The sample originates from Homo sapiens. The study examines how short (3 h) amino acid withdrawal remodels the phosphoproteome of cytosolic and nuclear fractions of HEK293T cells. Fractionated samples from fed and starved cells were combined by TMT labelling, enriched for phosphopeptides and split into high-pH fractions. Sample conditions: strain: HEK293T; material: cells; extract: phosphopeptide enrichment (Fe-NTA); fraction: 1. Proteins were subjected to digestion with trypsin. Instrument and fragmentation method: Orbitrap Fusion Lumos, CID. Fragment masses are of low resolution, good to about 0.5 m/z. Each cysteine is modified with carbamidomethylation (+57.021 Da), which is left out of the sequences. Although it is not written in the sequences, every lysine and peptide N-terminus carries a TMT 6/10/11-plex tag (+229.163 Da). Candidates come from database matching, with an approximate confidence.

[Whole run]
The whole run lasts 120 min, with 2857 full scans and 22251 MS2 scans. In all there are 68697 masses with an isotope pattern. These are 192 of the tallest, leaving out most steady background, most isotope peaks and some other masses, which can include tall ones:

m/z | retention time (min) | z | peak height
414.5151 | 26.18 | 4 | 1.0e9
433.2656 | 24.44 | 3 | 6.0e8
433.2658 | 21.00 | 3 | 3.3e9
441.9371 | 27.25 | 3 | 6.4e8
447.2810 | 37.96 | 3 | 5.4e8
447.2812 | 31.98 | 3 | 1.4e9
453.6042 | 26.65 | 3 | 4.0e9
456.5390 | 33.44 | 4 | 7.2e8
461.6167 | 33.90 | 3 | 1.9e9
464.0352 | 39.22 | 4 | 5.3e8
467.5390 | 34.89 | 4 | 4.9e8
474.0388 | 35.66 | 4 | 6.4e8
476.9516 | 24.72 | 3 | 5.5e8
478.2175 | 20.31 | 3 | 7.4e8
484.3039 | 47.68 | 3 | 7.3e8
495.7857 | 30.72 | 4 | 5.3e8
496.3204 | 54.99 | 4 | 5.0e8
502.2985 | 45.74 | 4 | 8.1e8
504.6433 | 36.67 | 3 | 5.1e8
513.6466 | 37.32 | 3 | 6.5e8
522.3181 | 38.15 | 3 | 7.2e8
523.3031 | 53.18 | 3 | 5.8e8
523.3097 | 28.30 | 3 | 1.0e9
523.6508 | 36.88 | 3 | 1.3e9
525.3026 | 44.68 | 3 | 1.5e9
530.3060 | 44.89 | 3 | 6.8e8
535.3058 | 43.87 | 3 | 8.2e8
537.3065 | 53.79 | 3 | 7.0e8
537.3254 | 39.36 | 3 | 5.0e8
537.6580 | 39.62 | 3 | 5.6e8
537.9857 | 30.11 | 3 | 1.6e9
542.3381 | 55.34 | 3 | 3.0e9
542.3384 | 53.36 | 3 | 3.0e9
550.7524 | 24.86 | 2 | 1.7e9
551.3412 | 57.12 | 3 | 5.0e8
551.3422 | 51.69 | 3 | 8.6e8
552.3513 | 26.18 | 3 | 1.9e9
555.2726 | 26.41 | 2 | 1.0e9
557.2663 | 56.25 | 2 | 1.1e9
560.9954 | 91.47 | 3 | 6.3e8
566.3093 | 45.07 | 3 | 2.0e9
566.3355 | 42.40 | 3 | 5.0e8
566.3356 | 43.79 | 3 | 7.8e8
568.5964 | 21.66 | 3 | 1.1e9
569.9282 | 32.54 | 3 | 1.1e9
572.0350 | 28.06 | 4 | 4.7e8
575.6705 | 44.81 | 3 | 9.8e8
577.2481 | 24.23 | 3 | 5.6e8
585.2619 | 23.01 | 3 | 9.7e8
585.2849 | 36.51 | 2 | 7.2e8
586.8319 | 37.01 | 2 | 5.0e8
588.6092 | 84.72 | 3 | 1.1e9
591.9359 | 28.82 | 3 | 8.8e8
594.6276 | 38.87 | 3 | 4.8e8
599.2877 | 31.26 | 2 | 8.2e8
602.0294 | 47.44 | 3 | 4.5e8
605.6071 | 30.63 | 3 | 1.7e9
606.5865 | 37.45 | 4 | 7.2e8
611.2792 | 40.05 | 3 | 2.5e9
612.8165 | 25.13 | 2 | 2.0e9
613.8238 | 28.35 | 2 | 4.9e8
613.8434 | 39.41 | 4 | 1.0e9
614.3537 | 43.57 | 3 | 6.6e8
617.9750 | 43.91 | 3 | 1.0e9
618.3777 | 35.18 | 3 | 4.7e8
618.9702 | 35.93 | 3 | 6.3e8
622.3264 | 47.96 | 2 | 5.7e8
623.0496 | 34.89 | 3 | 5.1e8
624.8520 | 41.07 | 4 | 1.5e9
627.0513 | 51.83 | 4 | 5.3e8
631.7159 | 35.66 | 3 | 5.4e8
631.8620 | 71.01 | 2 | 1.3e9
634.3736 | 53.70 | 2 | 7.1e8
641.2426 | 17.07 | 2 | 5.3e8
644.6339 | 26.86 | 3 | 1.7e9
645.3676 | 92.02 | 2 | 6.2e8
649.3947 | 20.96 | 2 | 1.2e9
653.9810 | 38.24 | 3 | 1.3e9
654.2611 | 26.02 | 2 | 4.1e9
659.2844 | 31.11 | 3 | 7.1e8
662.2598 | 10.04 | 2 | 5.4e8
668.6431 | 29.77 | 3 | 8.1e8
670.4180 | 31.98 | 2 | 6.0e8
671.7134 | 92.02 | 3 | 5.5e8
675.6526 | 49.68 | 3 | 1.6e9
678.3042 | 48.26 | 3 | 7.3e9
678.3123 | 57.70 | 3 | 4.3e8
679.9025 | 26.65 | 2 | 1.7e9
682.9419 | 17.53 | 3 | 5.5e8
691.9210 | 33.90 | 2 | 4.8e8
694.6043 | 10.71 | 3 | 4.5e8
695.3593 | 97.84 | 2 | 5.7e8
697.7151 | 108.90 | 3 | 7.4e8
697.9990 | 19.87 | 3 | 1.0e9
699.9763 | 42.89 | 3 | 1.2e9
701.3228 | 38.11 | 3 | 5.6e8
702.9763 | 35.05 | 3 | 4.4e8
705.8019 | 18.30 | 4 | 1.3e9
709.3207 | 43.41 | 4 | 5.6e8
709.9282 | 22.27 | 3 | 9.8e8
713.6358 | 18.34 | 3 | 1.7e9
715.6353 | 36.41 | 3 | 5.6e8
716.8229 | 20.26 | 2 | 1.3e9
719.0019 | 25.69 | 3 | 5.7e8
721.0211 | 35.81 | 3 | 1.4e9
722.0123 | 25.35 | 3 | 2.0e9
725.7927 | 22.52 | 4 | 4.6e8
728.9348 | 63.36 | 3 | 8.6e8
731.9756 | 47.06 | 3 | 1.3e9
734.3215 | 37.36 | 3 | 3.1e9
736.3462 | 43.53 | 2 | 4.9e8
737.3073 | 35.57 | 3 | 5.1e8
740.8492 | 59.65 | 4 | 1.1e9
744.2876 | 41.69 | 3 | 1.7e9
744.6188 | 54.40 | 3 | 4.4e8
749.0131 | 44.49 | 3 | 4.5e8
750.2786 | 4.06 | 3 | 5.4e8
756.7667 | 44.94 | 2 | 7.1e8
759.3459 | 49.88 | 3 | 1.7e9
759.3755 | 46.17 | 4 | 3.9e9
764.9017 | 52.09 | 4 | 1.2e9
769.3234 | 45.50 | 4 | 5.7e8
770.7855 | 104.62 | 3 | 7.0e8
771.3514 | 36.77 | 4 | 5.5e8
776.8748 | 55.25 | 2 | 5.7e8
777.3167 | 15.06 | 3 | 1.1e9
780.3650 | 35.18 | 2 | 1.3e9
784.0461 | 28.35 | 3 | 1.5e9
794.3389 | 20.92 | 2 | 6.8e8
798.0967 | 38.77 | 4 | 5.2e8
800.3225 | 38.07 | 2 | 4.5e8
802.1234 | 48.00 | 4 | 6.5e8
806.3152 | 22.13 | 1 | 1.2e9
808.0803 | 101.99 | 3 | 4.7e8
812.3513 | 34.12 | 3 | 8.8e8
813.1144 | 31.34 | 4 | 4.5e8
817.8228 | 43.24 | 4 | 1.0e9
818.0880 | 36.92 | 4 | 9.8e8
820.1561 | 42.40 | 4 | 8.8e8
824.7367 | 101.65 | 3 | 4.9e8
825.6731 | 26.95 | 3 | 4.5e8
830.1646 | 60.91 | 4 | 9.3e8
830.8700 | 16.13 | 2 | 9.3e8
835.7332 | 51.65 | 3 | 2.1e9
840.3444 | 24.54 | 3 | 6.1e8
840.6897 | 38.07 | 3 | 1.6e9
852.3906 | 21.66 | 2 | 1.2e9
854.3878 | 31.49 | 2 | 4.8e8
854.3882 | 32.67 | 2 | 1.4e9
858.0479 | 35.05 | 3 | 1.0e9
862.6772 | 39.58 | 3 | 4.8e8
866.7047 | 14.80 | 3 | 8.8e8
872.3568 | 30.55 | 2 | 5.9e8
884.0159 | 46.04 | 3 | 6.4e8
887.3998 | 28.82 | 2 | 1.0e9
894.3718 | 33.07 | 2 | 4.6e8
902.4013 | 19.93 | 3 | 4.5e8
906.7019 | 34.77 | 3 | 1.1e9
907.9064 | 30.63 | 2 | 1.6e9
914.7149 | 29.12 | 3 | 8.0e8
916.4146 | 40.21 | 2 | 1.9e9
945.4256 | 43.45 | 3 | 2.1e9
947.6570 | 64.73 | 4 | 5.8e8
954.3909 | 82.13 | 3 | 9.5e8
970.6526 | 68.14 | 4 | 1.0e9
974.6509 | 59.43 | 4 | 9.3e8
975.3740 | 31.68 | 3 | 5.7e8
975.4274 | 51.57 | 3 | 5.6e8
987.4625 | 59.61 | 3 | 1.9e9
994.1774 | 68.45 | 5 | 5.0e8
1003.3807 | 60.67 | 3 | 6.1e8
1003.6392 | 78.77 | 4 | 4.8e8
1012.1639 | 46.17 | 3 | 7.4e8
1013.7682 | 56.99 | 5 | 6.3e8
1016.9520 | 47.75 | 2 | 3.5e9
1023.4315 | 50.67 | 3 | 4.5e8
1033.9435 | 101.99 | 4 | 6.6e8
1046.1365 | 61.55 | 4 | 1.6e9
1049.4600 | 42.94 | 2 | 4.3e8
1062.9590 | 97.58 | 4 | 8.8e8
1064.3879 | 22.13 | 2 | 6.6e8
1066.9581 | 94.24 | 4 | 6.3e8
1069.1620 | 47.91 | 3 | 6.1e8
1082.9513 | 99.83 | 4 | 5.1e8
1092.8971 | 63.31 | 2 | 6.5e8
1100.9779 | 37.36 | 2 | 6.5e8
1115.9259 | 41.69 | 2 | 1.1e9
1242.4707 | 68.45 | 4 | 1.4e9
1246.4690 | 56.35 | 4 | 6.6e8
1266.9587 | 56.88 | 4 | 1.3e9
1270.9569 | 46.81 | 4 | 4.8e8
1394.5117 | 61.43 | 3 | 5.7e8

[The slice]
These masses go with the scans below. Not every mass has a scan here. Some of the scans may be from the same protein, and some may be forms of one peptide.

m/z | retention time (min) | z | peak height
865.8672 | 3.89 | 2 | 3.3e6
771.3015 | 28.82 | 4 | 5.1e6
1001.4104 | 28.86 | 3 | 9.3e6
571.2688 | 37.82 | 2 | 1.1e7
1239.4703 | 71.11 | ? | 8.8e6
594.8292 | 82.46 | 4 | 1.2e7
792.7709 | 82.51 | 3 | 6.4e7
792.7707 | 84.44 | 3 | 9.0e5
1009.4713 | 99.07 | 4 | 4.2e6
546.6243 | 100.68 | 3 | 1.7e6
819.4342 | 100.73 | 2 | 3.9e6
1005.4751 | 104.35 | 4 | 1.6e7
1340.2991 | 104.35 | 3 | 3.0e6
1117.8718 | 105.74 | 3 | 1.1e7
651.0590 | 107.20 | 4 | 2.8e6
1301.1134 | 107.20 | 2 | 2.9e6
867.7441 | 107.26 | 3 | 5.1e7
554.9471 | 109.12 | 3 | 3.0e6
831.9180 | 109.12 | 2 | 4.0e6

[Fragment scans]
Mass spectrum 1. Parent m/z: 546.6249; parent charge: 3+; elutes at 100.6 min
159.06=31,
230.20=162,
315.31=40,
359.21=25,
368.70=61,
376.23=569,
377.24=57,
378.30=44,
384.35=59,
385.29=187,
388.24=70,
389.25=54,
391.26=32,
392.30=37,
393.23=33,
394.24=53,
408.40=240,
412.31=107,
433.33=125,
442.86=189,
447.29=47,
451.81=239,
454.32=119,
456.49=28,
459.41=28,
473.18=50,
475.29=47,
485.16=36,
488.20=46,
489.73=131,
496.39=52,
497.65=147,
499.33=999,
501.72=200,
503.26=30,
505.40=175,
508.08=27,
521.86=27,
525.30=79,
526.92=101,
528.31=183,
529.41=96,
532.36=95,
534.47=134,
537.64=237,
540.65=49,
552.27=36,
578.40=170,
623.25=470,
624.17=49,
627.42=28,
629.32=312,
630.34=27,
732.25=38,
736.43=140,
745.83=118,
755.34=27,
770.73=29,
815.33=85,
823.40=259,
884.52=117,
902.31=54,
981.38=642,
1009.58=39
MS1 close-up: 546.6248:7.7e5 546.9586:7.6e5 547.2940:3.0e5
Top hit: SAQIWSLAS(ph)PLR
How sure: high
Assignments:
385.29  y(3)
552.27  y(4)
623.25  y(5)
736.43  y(6)
368.70  y(6)++
823.40  y(7)
412.31  y(7)++
1009.58  y(8)
505.40  y(8)++
388.24  b(2)
629.32  b(4)
815.33  b(5)
408.40  b(5)++
451.81  b(6)++
454.32  y(4)-H3PO4
525.30  y(5)-H3PO4
456.49  y(8)-H3PO4++
884.52  b(6)-H2O
442.86  b(6)-H2O++
578.40  b(9)-H3PO4++
488.20  a(3)
499.33  b(7)-H2O++ or b(3)-NH3
159.06  Imm-W
624.17  y(5) 13C
630.34  b(4) 13C

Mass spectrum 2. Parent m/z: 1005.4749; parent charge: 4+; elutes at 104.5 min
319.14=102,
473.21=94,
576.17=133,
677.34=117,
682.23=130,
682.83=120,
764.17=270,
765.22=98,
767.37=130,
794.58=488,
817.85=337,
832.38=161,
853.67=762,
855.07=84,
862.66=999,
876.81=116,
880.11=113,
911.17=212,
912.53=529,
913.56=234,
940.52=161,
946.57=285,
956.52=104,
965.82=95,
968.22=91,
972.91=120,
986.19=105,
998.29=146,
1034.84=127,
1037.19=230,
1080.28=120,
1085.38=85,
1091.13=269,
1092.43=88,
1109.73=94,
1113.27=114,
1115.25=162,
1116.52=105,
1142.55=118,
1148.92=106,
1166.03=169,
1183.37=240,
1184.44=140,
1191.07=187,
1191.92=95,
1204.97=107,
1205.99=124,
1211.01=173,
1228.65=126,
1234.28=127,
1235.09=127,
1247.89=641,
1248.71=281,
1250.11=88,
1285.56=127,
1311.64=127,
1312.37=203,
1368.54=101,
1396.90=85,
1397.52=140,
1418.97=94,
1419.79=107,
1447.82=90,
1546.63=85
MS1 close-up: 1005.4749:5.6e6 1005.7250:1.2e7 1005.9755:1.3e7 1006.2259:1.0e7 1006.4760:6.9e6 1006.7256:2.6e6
Top hit: STST(ph)PNVHMVSTTAPMDSNLIQLTGQSFSTDAAGSR
How sure: very low
Other possibilities: STSTPNVHMVS(ph)TTAPMDSNLIQLTGQSFSTDAAGSR (very low); STS(ph)TPNVHMVSTTAPMDSNLIQLTGQSFSTDAAGSR (very low); STSTPNVHMVSTTAPMDS(ph)NLIQLTGQSFSTDAAGSR (very low)
These differ only in where the modification sits.
Assignments, assuming the first:
319.14  y(3)
576.17  y(6)
764.17  y(8)
998.29  y(10)
1183.37  y(12)
1397.52  y(14)
1034.84  y(20)++
1148.92  y(22)++
1285.56  y(25)++
682.23  b(10)++
862.66  b(14)++
1191.07  b(20)++
1247.89  b(21)++
1311.64  b(22)++
1368.54  b(23)++
817.85  b(13)-H2O++
1085.38  b(19)-H3PO4++
911.17  y(9) or b(15)++
1184.44  y(12) 13C

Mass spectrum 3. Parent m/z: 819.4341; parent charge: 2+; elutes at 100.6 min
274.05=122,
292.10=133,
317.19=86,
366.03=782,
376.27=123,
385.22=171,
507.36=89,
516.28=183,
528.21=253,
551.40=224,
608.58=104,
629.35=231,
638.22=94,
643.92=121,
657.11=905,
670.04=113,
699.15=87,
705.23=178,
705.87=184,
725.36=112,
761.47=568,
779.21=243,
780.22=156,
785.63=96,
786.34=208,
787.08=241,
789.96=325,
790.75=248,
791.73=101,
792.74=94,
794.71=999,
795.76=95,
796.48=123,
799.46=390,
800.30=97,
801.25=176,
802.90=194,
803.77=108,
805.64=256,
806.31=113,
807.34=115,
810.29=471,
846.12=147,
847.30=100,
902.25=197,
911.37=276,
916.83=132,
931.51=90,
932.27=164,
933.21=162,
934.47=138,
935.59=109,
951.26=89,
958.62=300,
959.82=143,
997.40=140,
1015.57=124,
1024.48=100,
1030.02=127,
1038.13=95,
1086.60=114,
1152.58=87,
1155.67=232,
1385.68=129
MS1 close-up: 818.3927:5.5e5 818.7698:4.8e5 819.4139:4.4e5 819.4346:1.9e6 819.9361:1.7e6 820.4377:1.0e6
Top hit: SAQIWSLAS(ph)PLR
How sure: high
Assignments:
385.22  y(3)
317.19  b(1)
516.28  b(3)
629.35  b(4)
1015.57  b(7)
1086.60  b(8)
725.36  y(7)-H3PO4
806.31  y(7)-NH3
911.37  y(8)-H3PO4
1024.48  y(9)-H3PO4
1152.58  y(10)-H3PO4
997.40  b(7)-H2O
1155.67  b(9)-H3PO4
810.29  p-H2O++

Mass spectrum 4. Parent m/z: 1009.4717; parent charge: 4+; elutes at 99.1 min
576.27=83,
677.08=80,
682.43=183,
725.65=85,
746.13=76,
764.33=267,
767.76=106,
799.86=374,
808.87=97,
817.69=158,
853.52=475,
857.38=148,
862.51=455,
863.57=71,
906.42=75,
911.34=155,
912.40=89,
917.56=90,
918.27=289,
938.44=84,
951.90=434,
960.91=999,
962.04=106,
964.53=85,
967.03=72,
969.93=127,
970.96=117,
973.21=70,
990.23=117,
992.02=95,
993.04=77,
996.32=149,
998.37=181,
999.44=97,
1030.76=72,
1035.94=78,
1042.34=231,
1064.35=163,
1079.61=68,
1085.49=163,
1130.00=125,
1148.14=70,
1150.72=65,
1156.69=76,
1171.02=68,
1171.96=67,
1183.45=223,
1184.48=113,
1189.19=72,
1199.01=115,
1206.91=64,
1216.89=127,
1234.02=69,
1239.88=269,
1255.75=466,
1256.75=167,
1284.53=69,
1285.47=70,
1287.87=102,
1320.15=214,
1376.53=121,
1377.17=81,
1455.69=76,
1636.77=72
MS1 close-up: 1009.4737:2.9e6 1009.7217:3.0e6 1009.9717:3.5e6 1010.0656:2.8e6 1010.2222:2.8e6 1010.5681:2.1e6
Top hit: STST(ph)PNVHMVSTTAPM(ox)DSNLIQLTGQSFSTDAAGSR
How sure: low
Other possibilities: STS(ph)TPNVHMVSTTAPM(ox)DSNLIQLTGQSFSTDAAGSR (very low); S(ph)TSTPNVHMVSTTAPM(ox)DSNLIQLTGQSFSTDAAGSR (very low); ST(ph)STPNVHMVSTTAPM(ox)DSNLIQLTGQSFSTDAAGSR (very low)
These differ only in where the modification sits.
Assignments, assuming the first:
576.27  y(6)
764.33  y(8)
911.34  y(9)
998.37  y(10)
1183.45  y(12)
1284.53  y(13)
1156.69  y(22)++
996.32  b(7)
682.43  b(10)++
862.51  b(14)++
1085.49  b(18)++
1199.01  b(20)++
1255.75  b(21)++
1376.53  b(23)++
677.08  b(11)-H3PO4++ or y(7)
912.40  y(9) 13C
999.44  y(10) 13C
1184.48  y(12) 13C
1285.47  y(13) 13C

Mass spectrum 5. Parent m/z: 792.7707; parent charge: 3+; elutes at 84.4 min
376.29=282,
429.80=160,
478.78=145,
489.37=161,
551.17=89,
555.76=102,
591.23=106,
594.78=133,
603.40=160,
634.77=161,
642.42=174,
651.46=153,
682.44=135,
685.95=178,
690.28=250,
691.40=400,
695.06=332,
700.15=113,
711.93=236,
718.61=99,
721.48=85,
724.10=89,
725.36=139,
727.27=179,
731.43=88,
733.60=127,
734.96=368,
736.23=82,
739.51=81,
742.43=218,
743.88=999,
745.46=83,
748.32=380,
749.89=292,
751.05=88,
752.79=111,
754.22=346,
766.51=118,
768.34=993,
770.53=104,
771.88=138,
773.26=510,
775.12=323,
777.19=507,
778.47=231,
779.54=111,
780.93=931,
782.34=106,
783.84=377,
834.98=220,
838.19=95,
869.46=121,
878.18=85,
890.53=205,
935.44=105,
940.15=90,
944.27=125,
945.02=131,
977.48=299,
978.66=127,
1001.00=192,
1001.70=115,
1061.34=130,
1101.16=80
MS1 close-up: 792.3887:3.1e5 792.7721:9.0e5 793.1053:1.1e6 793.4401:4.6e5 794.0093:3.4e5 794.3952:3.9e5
Top hit: SKS(ph)DATASISLSSNLK
How sure: medium
Other possibilities: S(ph)KSDATASISLSSNLK (very low); SKSDAT(ph)ASISLSSNLK (very low)
These differ only in where the modification sits.
Assignments, assuming the first:
376.29  y(1)
489.37  y(2)
603.40  y(3)
690.28  y(4)
777.19  y(5)
890.53  y(6)
977.48  y(7)
768.34  y(13)++
478.78  b(4)++
743.88  b(10)++
1001.00  b(15)++
429.80  b(4)-H3PO4++
594.78  b(8)-H3PO4++
651.46  b(9)-H3PO4++
691.40  b(9)-H2O++
695.06  b(10)-H3PO4++
734.96  b(10)-H2O++
978.66  y(7) 13C

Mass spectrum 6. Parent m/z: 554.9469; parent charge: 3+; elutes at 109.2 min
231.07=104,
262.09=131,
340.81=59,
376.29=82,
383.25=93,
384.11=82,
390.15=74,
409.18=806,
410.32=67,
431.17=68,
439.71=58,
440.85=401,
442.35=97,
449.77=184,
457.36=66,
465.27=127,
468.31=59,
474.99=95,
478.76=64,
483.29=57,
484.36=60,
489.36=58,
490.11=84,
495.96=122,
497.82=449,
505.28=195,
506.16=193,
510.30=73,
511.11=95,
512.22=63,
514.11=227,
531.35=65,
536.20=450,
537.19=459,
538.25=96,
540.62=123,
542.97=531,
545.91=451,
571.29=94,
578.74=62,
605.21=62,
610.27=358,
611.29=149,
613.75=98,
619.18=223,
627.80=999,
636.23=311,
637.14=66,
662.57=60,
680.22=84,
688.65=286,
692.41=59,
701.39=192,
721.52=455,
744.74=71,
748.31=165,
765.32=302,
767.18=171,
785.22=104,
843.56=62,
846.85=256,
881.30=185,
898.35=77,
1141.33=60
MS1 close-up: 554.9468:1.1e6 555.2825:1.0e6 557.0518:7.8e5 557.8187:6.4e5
Top hit: S(ph)LTSSLENIFSR
How sure: low
Other possibilities: SLTS(ph)SLENIFSR (very low); SLT(ph)SSLENIFSR (very low)
These differ only in where the modification sits.
Assignments, assuming the first:
262.09  y(2)
409.18  y(3)
636.23  y(5)
765.32  y(6)
383.25  y(6)++
439.71  y(7)++
483.29  y(8)++
510.30  b(2)
785.22  b(5)
898.35  b(6)
449.77  b(6)++
514.11  b(7)++
571.29  b(8)++
627.80  b(9)++
701.39  b(10)++
744.74  b(11)++
748.31  y(6)-NH3
680.22  b(4)-H2O
440.85  b(6)-H2O++
465.27  b(7)-H3PO4++
578.74  b(9)-H3PO4++
692.41  b(10)-H2O++
505.28  b(7)-H2O++ or y(4)-NH3
410.32  y(3) 13C
637.14  y(5) 13C

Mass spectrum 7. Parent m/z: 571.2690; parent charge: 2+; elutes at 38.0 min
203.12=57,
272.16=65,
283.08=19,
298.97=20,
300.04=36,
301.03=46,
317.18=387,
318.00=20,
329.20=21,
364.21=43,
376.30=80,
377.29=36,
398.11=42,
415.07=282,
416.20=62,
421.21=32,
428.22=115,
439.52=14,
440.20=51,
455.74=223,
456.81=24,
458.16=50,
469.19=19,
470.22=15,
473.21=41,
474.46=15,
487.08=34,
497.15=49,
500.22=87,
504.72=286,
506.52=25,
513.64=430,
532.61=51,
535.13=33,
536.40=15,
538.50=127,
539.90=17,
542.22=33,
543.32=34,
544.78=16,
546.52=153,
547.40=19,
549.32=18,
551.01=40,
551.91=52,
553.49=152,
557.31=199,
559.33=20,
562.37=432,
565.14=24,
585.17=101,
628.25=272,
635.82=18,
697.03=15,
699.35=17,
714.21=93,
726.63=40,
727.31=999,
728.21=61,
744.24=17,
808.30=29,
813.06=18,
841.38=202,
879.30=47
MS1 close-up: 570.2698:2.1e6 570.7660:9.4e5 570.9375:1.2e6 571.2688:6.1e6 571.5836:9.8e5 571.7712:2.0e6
Top hit: VVEAVNS(ph)D
How sure: high
Assignments:
301.03  y(2)
415.07  y(3)
585.17  y(5)
714.21  y(6)
329.20  b(1)
428.22  b(2)
557.31  b(3)
628.25  b(4)
727.31  b(5)
841.38  b(6)
203.12  y(2)-H3PO4
317.18  y(3)-H3PO4
497.15  y(4)-NH3
487.08  y(5)-H3PO4
562.37  p-H2O++
728.21  b(5) 13C

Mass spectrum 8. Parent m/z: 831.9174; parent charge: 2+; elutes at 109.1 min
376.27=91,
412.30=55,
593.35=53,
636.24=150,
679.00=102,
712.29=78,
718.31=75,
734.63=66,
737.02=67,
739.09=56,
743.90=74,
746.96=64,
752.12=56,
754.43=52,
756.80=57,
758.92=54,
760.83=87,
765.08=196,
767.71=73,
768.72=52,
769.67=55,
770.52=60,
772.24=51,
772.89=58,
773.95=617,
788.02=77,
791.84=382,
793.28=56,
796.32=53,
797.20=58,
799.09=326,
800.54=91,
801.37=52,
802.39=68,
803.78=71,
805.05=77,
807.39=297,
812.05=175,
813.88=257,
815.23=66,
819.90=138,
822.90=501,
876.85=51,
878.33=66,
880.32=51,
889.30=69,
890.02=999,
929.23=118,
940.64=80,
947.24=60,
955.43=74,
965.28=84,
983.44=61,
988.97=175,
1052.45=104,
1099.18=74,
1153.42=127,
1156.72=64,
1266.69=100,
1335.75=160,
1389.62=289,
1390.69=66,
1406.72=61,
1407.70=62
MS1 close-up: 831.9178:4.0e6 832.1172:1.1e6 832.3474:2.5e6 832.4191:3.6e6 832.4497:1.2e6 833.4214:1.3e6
Top hit: S(ph)LTSSLENIFSR
How sure: high
Assignments:
636.24  y(5)
765.08  y(6)
878.33  y(7)
965.28  y(8)
1052.45  y(9)
1153.42  y(10)
1266.69  y(11)
947.24  y(8)-H2O
412.30  b(2)-H3PO4
593.35  b(3)-H2O
800.54  b(6)-H3PO4
880.32  b(6)-H2O
929.23  b(7)-H3PO4
822.90  p-H2O++
801.37  b(6)-H3PO4 13C

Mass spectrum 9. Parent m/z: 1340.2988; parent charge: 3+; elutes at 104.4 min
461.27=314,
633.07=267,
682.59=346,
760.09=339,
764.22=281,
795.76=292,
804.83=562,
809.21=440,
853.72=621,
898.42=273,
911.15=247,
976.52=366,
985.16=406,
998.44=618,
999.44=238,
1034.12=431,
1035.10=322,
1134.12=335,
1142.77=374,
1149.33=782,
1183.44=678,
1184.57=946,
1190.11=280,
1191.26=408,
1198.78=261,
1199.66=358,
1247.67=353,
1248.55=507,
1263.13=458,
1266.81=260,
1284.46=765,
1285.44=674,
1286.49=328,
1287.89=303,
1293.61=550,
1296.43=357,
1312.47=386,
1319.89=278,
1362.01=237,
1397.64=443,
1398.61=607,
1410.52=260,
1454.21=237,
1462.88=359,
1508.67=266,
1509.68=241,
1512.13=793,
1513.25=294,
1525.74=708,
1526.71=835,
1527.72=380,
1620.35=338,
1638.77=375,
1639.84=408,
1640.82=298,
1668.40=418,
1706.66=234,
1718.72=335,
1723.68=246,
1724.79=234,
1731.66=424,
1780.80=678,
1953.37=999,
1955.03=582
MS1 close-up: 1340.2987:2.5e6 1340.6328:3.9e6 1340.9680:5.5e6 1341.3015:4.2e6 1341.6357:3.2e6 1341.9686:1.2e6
Top hit: STST(ph)PNVHMVSTTAPMDSNLIQLTGQSFSTDAAGSR
How sure: low
Other possibilities: S(ph)TSTPNVHMVSTTAPMDSNLIQLTGQSFSTDAAGSR (very low); STS(ph)TPNVHMVSTTAPMDSNLIQLTGQSFSTDAAGSR (very low); ST(ph)STPNVHMVSTTAPMDSNLIQLTGQSFSTDAAGSR (very low)
These differ only in where the modification sits.
Assignments, assuming the first:
461.27  y(5)
764.22  y(8)
998.44  y(10)
1183.44  y(12)
1284.46  y(13)
1397.64  y(14)
1525.74  y(15)
1638.77  y(16)
1512.13  y(29)++
682.59  b(10)++
1723.68  b(14)
911.15  b(15)++
976.52  b(16)++
1034.12  b(17)++
1191.26  b(20)++
1247.67  b(21)++
1508.67  y(15)-NH3
898.42  b(7)-H3PO4
1706.66  b(14)-NH3
985.16  b(17)-H3PO4++
1198.78  b(21)-H3PO4++
633.07  b(9)++ or b(10)-H3PO4++
999.44  y(10) 13C
1285.44  y(13) 13C
1509.68  y(15)-NH3 13C
1526.71  y(15) 13C
1639.84  y(16) 13C
1724.79  b(14) 13C

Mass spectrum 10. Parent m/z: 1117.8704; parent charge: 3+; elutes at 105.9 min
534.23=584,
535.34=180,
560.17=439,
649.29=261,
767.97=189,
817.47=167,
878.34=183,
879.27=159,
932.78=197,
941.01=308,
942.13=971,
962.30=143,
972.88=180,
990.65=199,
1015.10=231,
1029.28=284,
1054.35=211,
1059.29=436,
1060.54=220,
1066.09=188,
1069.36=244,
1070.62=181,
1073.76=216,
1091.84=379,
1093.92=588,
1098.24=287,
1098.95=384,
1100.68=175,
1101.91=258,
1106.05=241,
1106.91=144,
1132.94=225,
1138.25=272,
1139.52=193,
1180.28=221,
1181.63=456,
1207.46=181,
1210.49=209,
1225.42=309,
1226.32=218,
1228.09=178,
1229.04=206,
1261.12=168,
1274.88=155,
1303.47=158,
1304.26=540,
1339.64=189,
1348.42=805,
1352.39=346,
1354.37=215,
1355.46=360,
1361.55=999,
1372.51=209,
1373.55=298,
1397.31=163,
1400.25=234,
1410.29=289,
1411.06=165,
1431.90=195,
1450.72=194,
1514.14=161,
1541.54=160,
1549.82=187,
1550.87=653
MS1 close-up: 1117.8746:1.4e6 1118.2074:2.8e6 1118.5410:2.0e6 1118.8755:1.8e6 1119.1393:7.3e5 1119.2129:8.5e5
Top hit: SQDFGNLFSFPSYSQKS(ph)EDDSAK
How sure: medium
Other possibilities: SQDFGNLFSFPSYS(ph)QKSEDDSAK (very low); SQDFGNLFSFPSYSQKSEDDS(ph)AK (very low)
These differ only in where the modification sits.
Assignments, assuming the first:
534.23  y(3)
649.29  y(4)
942.13  y(12)++
990.65  y(13)++
560.17  b(3)
878.34  b(6)
1225.42  b(9)
1372.51  b(10)
1352.39  b(19)++
962.30  y(7)-H3PO4
767.97  y(10)-H3PO4++
1015.10  y(14)-H3PO4++
1207.46  b(9)-H2O
535.34  y(3) 13C
1226.32  b(9) 13C

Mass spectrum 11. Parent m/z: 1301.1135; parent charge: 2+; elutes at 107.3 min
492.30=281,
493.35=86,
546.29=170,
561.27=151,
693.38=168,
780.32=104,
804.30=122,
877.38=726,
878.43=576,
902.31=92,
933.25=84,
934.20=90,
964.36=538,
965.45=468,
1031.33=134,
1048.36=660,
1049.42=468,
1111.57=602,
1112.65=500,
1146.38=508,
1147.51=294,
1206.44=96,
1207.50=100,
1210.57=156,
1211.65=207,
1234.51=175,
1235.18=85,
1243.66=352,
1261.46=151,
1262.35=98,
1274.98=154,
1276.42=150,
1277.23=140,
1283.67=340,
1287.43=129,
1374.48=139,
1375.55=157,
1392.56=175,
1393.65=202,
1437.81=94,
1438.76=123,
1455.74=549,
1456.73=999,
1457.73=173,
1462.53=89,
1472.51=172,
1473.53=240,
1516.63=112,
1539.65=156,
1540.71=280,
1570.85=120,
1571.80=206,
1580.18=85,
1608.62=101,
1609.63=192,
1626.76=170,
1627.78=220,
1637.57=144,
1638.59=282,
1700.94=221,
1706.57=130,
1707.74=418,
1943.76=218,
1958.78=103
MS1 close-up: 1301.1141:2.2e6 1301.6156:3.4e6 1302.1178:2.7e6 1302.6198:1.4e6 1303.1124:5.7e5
Top hit: FDS(ph)NEEDSASVFSPSFGLK
How sure: high
Assignments:
546.29  y(3)
693.38  y(4)
780.32  y(5)
877.38  y(6)
964.36  y(7)
1111.57  y(8)
1210.57  y(9)
1455.74  y(12)
1570.85  y(13)
492.30  b(2)
902.31  b(5)
1031.33  b(6)
1146.38  b(7)
1637.57  b(12)
1437.81  y(12)-H2O
1438.76  y(12)-NH3
561.27  b(3)-H3PO4
804.30  b(5)-H3PO4
933.25  b(6)-H3PO4
1048.36  b(7)-H3PO4
1206.44  b(9)-H3PO4
1287.43  b(9)-NH3
1374.48  b(10)-NH3
1392.56  b(11)-H3PO4
1472.51  b(11)-H2O
1473.53  b(11)-NH3
1539.65  b(12)-H3PO4
1626.76  b(13)-H3PO4
1706.57  b(13)-H2O
1276.42  a(9)
1462.53  a(11)
1609.63  a(12)
493.35  b(2) 13C
1049.42  b(7)-H3PO4 13C
1112.65  y(8) 13C
1147.51  b(7) 13C

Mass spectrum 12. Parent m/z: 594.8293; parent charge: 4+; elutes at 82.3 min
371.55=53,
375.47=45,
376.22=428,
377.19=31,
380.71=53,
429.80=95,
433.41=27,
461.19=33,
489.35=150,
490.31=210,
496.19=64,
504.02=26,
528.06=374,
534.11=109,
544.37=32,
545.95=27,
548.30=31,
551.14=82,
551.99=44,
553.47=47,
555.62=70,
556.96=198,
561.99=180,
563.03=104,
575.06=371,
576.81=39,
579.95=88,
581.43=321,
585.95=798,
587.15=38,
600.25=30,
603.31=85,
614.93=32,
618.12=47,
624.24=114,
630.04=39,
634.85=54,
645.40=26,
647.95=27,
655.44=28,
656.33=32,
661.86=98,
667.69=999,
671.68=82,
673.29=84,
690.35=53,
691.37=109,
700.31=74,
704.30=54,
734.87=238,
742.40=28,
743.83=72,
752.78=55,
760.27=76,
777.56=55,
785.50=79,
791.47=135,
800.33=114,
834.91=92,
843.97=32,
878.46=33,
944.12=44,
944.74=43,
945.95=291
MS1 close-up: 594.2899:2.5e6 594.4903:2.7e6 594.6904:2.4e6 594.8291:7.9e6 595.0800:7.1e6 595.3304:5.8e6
Top hit: SKS(ph)DATASISLSSNLK
How sure: low
Other possibilities: S(ph)KSDATASISLSSNLK (very low); SKSDAT(ph)ASISLSSNLK (very low); SKSDATAS(ph)ISLSSNLK (very low)
These differ only in where the modification sits.
Assignments, assuming the first:
376.22  y(1)
489.35  y(2)
603.31  y(3)
690.35  y(4)
777.56  y(5)
545.95  y(8)++
800.33  b(11)++
673.29  y(4)-NH3
429.80  b(4)-H3PO4++
551.14  b(7)-H3PO4++
691.37  b(9)-H2O++
734.87  b(10)-H2O++
791.47  b(11)-H2O++
834.91  b(12)-H2O++
377.19  y(1) 13C

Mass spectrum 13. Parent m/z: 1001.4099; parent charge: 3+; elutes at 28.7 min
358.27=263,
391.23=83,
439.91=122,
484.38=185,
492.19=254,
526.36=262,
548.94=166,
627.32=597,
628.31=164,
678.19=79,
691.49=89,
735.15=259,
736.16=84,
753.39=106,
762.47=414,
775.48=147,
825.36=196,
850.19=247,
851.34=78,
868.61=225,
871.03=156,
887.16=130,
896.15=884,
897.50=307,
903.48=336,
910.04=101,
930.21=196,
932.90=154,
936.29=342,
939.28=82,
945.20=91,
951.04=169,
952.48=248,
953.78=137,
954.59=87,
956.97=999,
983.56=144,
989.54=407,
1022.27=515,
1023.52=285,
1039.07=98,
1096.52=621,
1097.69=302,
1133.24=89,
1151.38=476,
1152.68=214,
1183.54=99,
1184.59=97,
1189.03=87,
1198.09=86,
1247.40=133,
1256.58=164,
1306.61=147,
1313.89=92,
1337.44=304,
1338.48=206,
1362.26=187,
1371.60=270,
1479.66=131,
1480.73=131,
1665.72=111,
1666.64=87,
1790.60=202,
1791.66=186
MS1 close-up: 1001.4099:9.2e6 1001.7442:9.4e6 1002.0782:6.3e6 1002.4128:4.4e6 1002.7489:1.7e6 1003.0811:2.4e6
Top hit: QPATPTAAESS(ph)EGEGEEGDDGGETESR
How sure: fairly high
Other possibilities: QPATPTAAES(ph)SEGEGEEGDDGGETESR (very low)
These differ only in where the modification sits.
Assignments, assuming the first:
391.23  y(3)
492.19  y(4)
678.19  y(6)
735.15  y(7)
850.19  y(8)
1022.27  y(10)
1151.38  y(11)
1337.44  y(13)
762.47  y(15)++
953.78  y(18)++
358.27  b(1)
526.36  b(3)
627.32  b(4)
825.36  b(6)
896.15  b(7)
484.38  b(8)++
1096.52  b(9)
548.94  b(9)++
1183.54  b(10)
1479.66  b(12)
1665.72  b(14)
1306.61  b(24)++
753.39  y(15)-H2O++
1313.89  y(26)-H2O++
1362.26  b(25)-H2O++
628.31  b(4) 13C
736.16  y(7) 13C
851.34  y(8) 13C
1097.69  b(9) 13C
1338.48  y(13) 13C
1480.73  b(12) 13C
1666.64  b(14) 13C

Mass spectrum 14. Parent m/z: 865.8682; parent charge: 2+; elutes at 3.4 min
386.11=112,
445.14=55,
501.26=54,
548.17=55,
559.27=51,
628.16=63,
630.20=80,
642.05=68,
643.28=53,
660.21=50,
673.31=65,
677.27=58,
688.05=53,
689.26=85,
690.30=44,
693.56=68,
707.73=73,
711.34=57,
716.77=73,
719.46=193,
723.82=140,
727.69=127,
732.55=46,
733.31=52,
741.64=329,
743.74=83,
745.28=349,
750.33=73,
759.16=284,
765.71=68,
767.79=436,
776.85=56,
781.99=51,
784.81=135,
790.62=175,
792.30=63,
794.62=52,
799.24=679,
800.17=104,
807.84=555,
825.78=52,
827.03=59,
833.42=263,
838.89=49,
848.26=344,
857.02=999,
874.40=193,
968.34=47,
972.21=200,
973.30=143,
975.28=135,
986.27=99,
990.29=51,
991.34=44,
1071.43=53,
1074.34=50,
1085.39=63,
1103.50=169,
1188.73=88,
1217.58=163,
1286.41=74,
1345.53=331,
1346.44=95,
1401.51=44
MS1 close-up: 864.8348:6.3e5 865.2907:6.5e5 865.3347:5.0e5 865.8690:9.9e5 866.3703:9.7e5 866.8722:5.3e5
Top hit: AAEEDETQNQHDD
How sure: high
Assignments:
386.11  y(3)
628.16  y(5)
986.27  y(8)
501.26  b(3)
630.20  b(4)
745.28  b(5)
874.40  b(6)
975.28  b(7)
1103.50  b(8)
1217.58  b(9)
1345.53  b(10)
741.64  b(11)++
799.24  b(12)++
968.34  y(8)-H2O
1085.39  b(8)-H2O
857.02  p-H2O++
1346.44  b(10) 13C

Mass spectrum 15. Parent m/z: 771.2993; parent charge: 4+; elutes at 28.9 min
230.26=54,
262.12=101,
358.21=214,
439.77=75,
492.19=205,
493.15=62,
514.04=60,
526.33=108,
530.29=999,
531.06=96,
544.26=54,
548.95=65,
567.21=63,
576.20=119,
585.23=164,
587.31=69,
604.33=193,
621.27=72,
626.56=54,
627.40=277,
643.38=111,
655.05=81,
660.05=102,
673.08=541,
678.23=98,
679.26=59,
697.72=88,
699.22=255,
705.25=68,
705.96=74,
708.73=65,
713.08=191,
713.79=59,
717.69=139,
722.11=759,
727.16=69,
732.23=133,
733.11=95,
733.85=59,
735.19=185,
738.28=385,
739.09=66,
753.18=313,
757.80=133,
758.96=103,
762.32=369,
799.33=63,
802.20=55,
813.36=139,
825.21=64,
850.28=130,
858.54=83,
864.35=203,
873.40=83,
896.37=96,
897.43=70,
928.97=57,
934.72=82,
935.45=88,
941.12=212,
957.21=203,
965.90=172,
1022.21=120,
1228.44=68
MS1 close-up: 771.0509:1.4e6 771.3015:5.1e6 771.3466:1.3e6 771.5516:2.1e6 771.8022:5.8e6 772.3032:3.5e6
Against scan 13, this peptide measures about 79.96 Da heavier. Shared peaks include scan 13's b(6), b(7), y(4), y(6), y(7), y(8), y(10) and y(15)++.
Top hit: QPATPTAAES(ph)S(ph)EGEGEEGDDGGETESR
How sure: low
Other possibilities: QPATPT(ph)AAES(ph)SEGEGEEGDDGGETESR (very low); QPATPT(ph)AAESS(ph)EGEGEEGDDGGETESR (very low); QPAT(ph)PTAAES(ph)SEGEGEEGDDGGETESR (very low)
These differ only in where the modification sits.
Assignments, assuming the first:
262.12  y(2)
492.19  y(4)
621.27  y(5)
678.23  y(6)
735.19  y(7)
850.28  y(8)
1022.21  y(10)
576.20  y(11)++
733.85  y(14)++
762.32  y(15)++
1228.44  y(23)++
358.21  b(1)
526.33  b(3)
627.40  b(4)
825.21  b(6)
896.37  b(7)
873.40  b(14)++
753.18  y(15)-H2O++
864.35  b(14)-H2O++
493.15  y(4) 13C
897.43  b(7) 13C

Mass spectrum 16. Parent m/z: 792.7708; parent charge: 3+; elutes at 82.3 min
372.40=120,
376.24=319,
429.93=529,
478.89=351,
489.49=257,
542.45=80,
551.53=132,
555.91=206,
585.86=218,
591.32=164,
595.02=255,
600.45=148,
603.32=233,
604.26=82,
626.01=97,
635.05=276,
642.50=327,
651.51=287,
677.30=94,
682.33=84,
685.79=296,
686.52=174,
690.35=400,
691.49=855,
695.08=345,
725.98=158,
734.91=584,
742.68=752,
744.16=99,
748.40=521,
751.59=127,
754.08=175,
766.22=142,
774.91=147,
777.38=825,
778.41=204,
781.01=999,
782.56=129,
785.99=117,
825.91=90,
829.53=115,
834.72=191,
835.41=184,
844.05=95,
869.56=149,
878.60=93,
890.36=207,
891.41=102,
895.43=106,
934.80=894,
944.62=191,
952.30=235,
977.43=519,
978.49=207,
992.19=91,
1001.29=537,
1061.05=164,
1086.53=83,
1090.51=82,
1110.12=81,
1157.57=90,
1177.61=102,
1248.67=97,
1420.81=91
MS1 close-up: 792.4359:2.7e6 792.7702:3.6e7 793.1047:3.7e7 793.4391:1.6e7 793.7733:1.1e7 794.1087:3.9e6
Top hit: SKS(ph)DATASISLSSNLK
How sure: medium
Other possibilities: S(ph)KSDATASISLSSNLK (very low)
These differ only in where the modification sits.
Assignments, assuming the first:
376.24  y(1)
603.32  y(3)
690.35  y(4)
777.38  y(5)
890.36  y(6)
977.43  y(7)
1090.51  y(8)
1177.61  y(9)
1248.67  y(10)
1420.81  y(12)
478.89  b(4)++
600.45  b(7)++
844.05  b(12)++
944.62  b(14)++
1001.29  b(15)++
372.40  b(3)-H3PO4++
429.93  b(4)-H3PO4++
551.53  b(7)-H3PO4++
595.02  b(8)-H3PO4++
651.51  b(9)-H3PO4++
691.49  b(9)-H2O++
695.08  b(10)-H3PO4++
734.91  b(10)-H2O++
751.59  b(11)-H3PO4++
878.60  b(13)-H2O++
895.43  b(14)-H3PO4++
604.26  y(3) 13C
778.41  y(5) 13C
891.41  y(6) 13C
978.49  y(7) 13C

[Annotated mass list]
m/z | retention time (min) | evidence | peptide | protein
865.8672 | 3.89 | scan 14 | AAEEDETQNQHDD | TOP2B
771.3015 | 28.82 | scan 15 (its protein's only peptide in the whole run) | QPATPTAAES(ph)S(ph)EGEGEEGDDGGETESR (site uncertain) | WRNIP1 (rests on one peptide)
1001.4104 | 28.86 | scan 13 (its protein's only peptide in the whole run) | QPATPTAAESS(ph)EGEGEEGDDGGETESR (site uncertain) | WRNIP1 (rests on one peptide)
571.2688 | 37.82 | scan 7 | VVEAVNS(ph)D | TOP2B
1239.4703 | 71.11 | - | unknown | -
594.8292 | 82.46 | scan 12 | SKS(ph)DATASISLSSNLK (site uncertain) | PI4KB (or a close relative)
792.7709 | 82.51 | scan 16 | SKS(ph)DATASISLSSNLK (site uncertain) | PI4KB (or a close relative)
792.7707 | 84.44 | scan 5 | SKS(ph)DATASISLSSNLK (site uncertain) | PI4KB (or a close relative)
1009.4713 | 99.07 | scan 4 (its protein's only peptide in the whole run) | STST(ph)PNVHMVSTTAPM(ox)DSNLIQLTGQSFSTDAAGSR (site uncertain) | ARAF (rests on one peptide)
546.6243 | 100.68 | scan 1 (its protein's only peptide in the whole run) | SAQIWSLAS(ph)PLR | ZNF445 (rests on one peptide)
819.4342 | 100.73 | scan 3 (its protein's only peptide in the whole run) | SAQIWSLAS(ph)PLR | ZNF445 (rests on one peptide)
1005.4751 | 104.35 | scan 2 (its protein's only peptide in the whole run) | STST(ph)PNVHMVSTTAPMDSNLIQLTGQSFSTDAAGSR (only a guess) | ARAF, if the peptide is right (rests on one peptide)
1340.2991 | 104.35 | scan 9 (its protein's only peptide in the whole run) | STST(ph)PNVHMVSTTAPMDSNLIQLTGQSFSTDAAGSR (site uncertain) | ARAF (rests on one peptide)
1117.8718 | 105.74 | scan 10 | SQDFGNLFSFPSYSQKS(ph)EDDSAK (site uncertain) | TOP2B
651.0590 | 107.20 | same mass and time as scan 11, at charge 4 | FDS(ph)NEEDSASVFSPSFGLK | TOP2B
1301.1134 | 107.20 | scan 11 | FDS(ph)NEEDSASVFSPSFGLK | TOP2B
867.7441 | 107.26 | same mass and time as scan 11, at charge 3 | FDS(ph)NEEDSASVFSPSFGLK | TOP2B
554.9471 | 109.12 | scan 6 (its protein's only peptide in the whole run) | S(ph)LTSSLENIFSR (site uncertain) | TBC1D4 (rests on one peptide)
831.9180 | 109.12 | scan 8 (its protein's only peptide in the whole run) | S(ph)LTSSLENIFSR | TBC1D4 (rests on one peptide)

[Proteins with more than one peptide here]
- Scans 7, 10, 11 and 14: 4 peptides of DNA topoisomerase 2-beta (TOP2B, Q02880). These scans cover residues 1118-1130, 1441-1482 and 1516-1523 of its 1626 residues.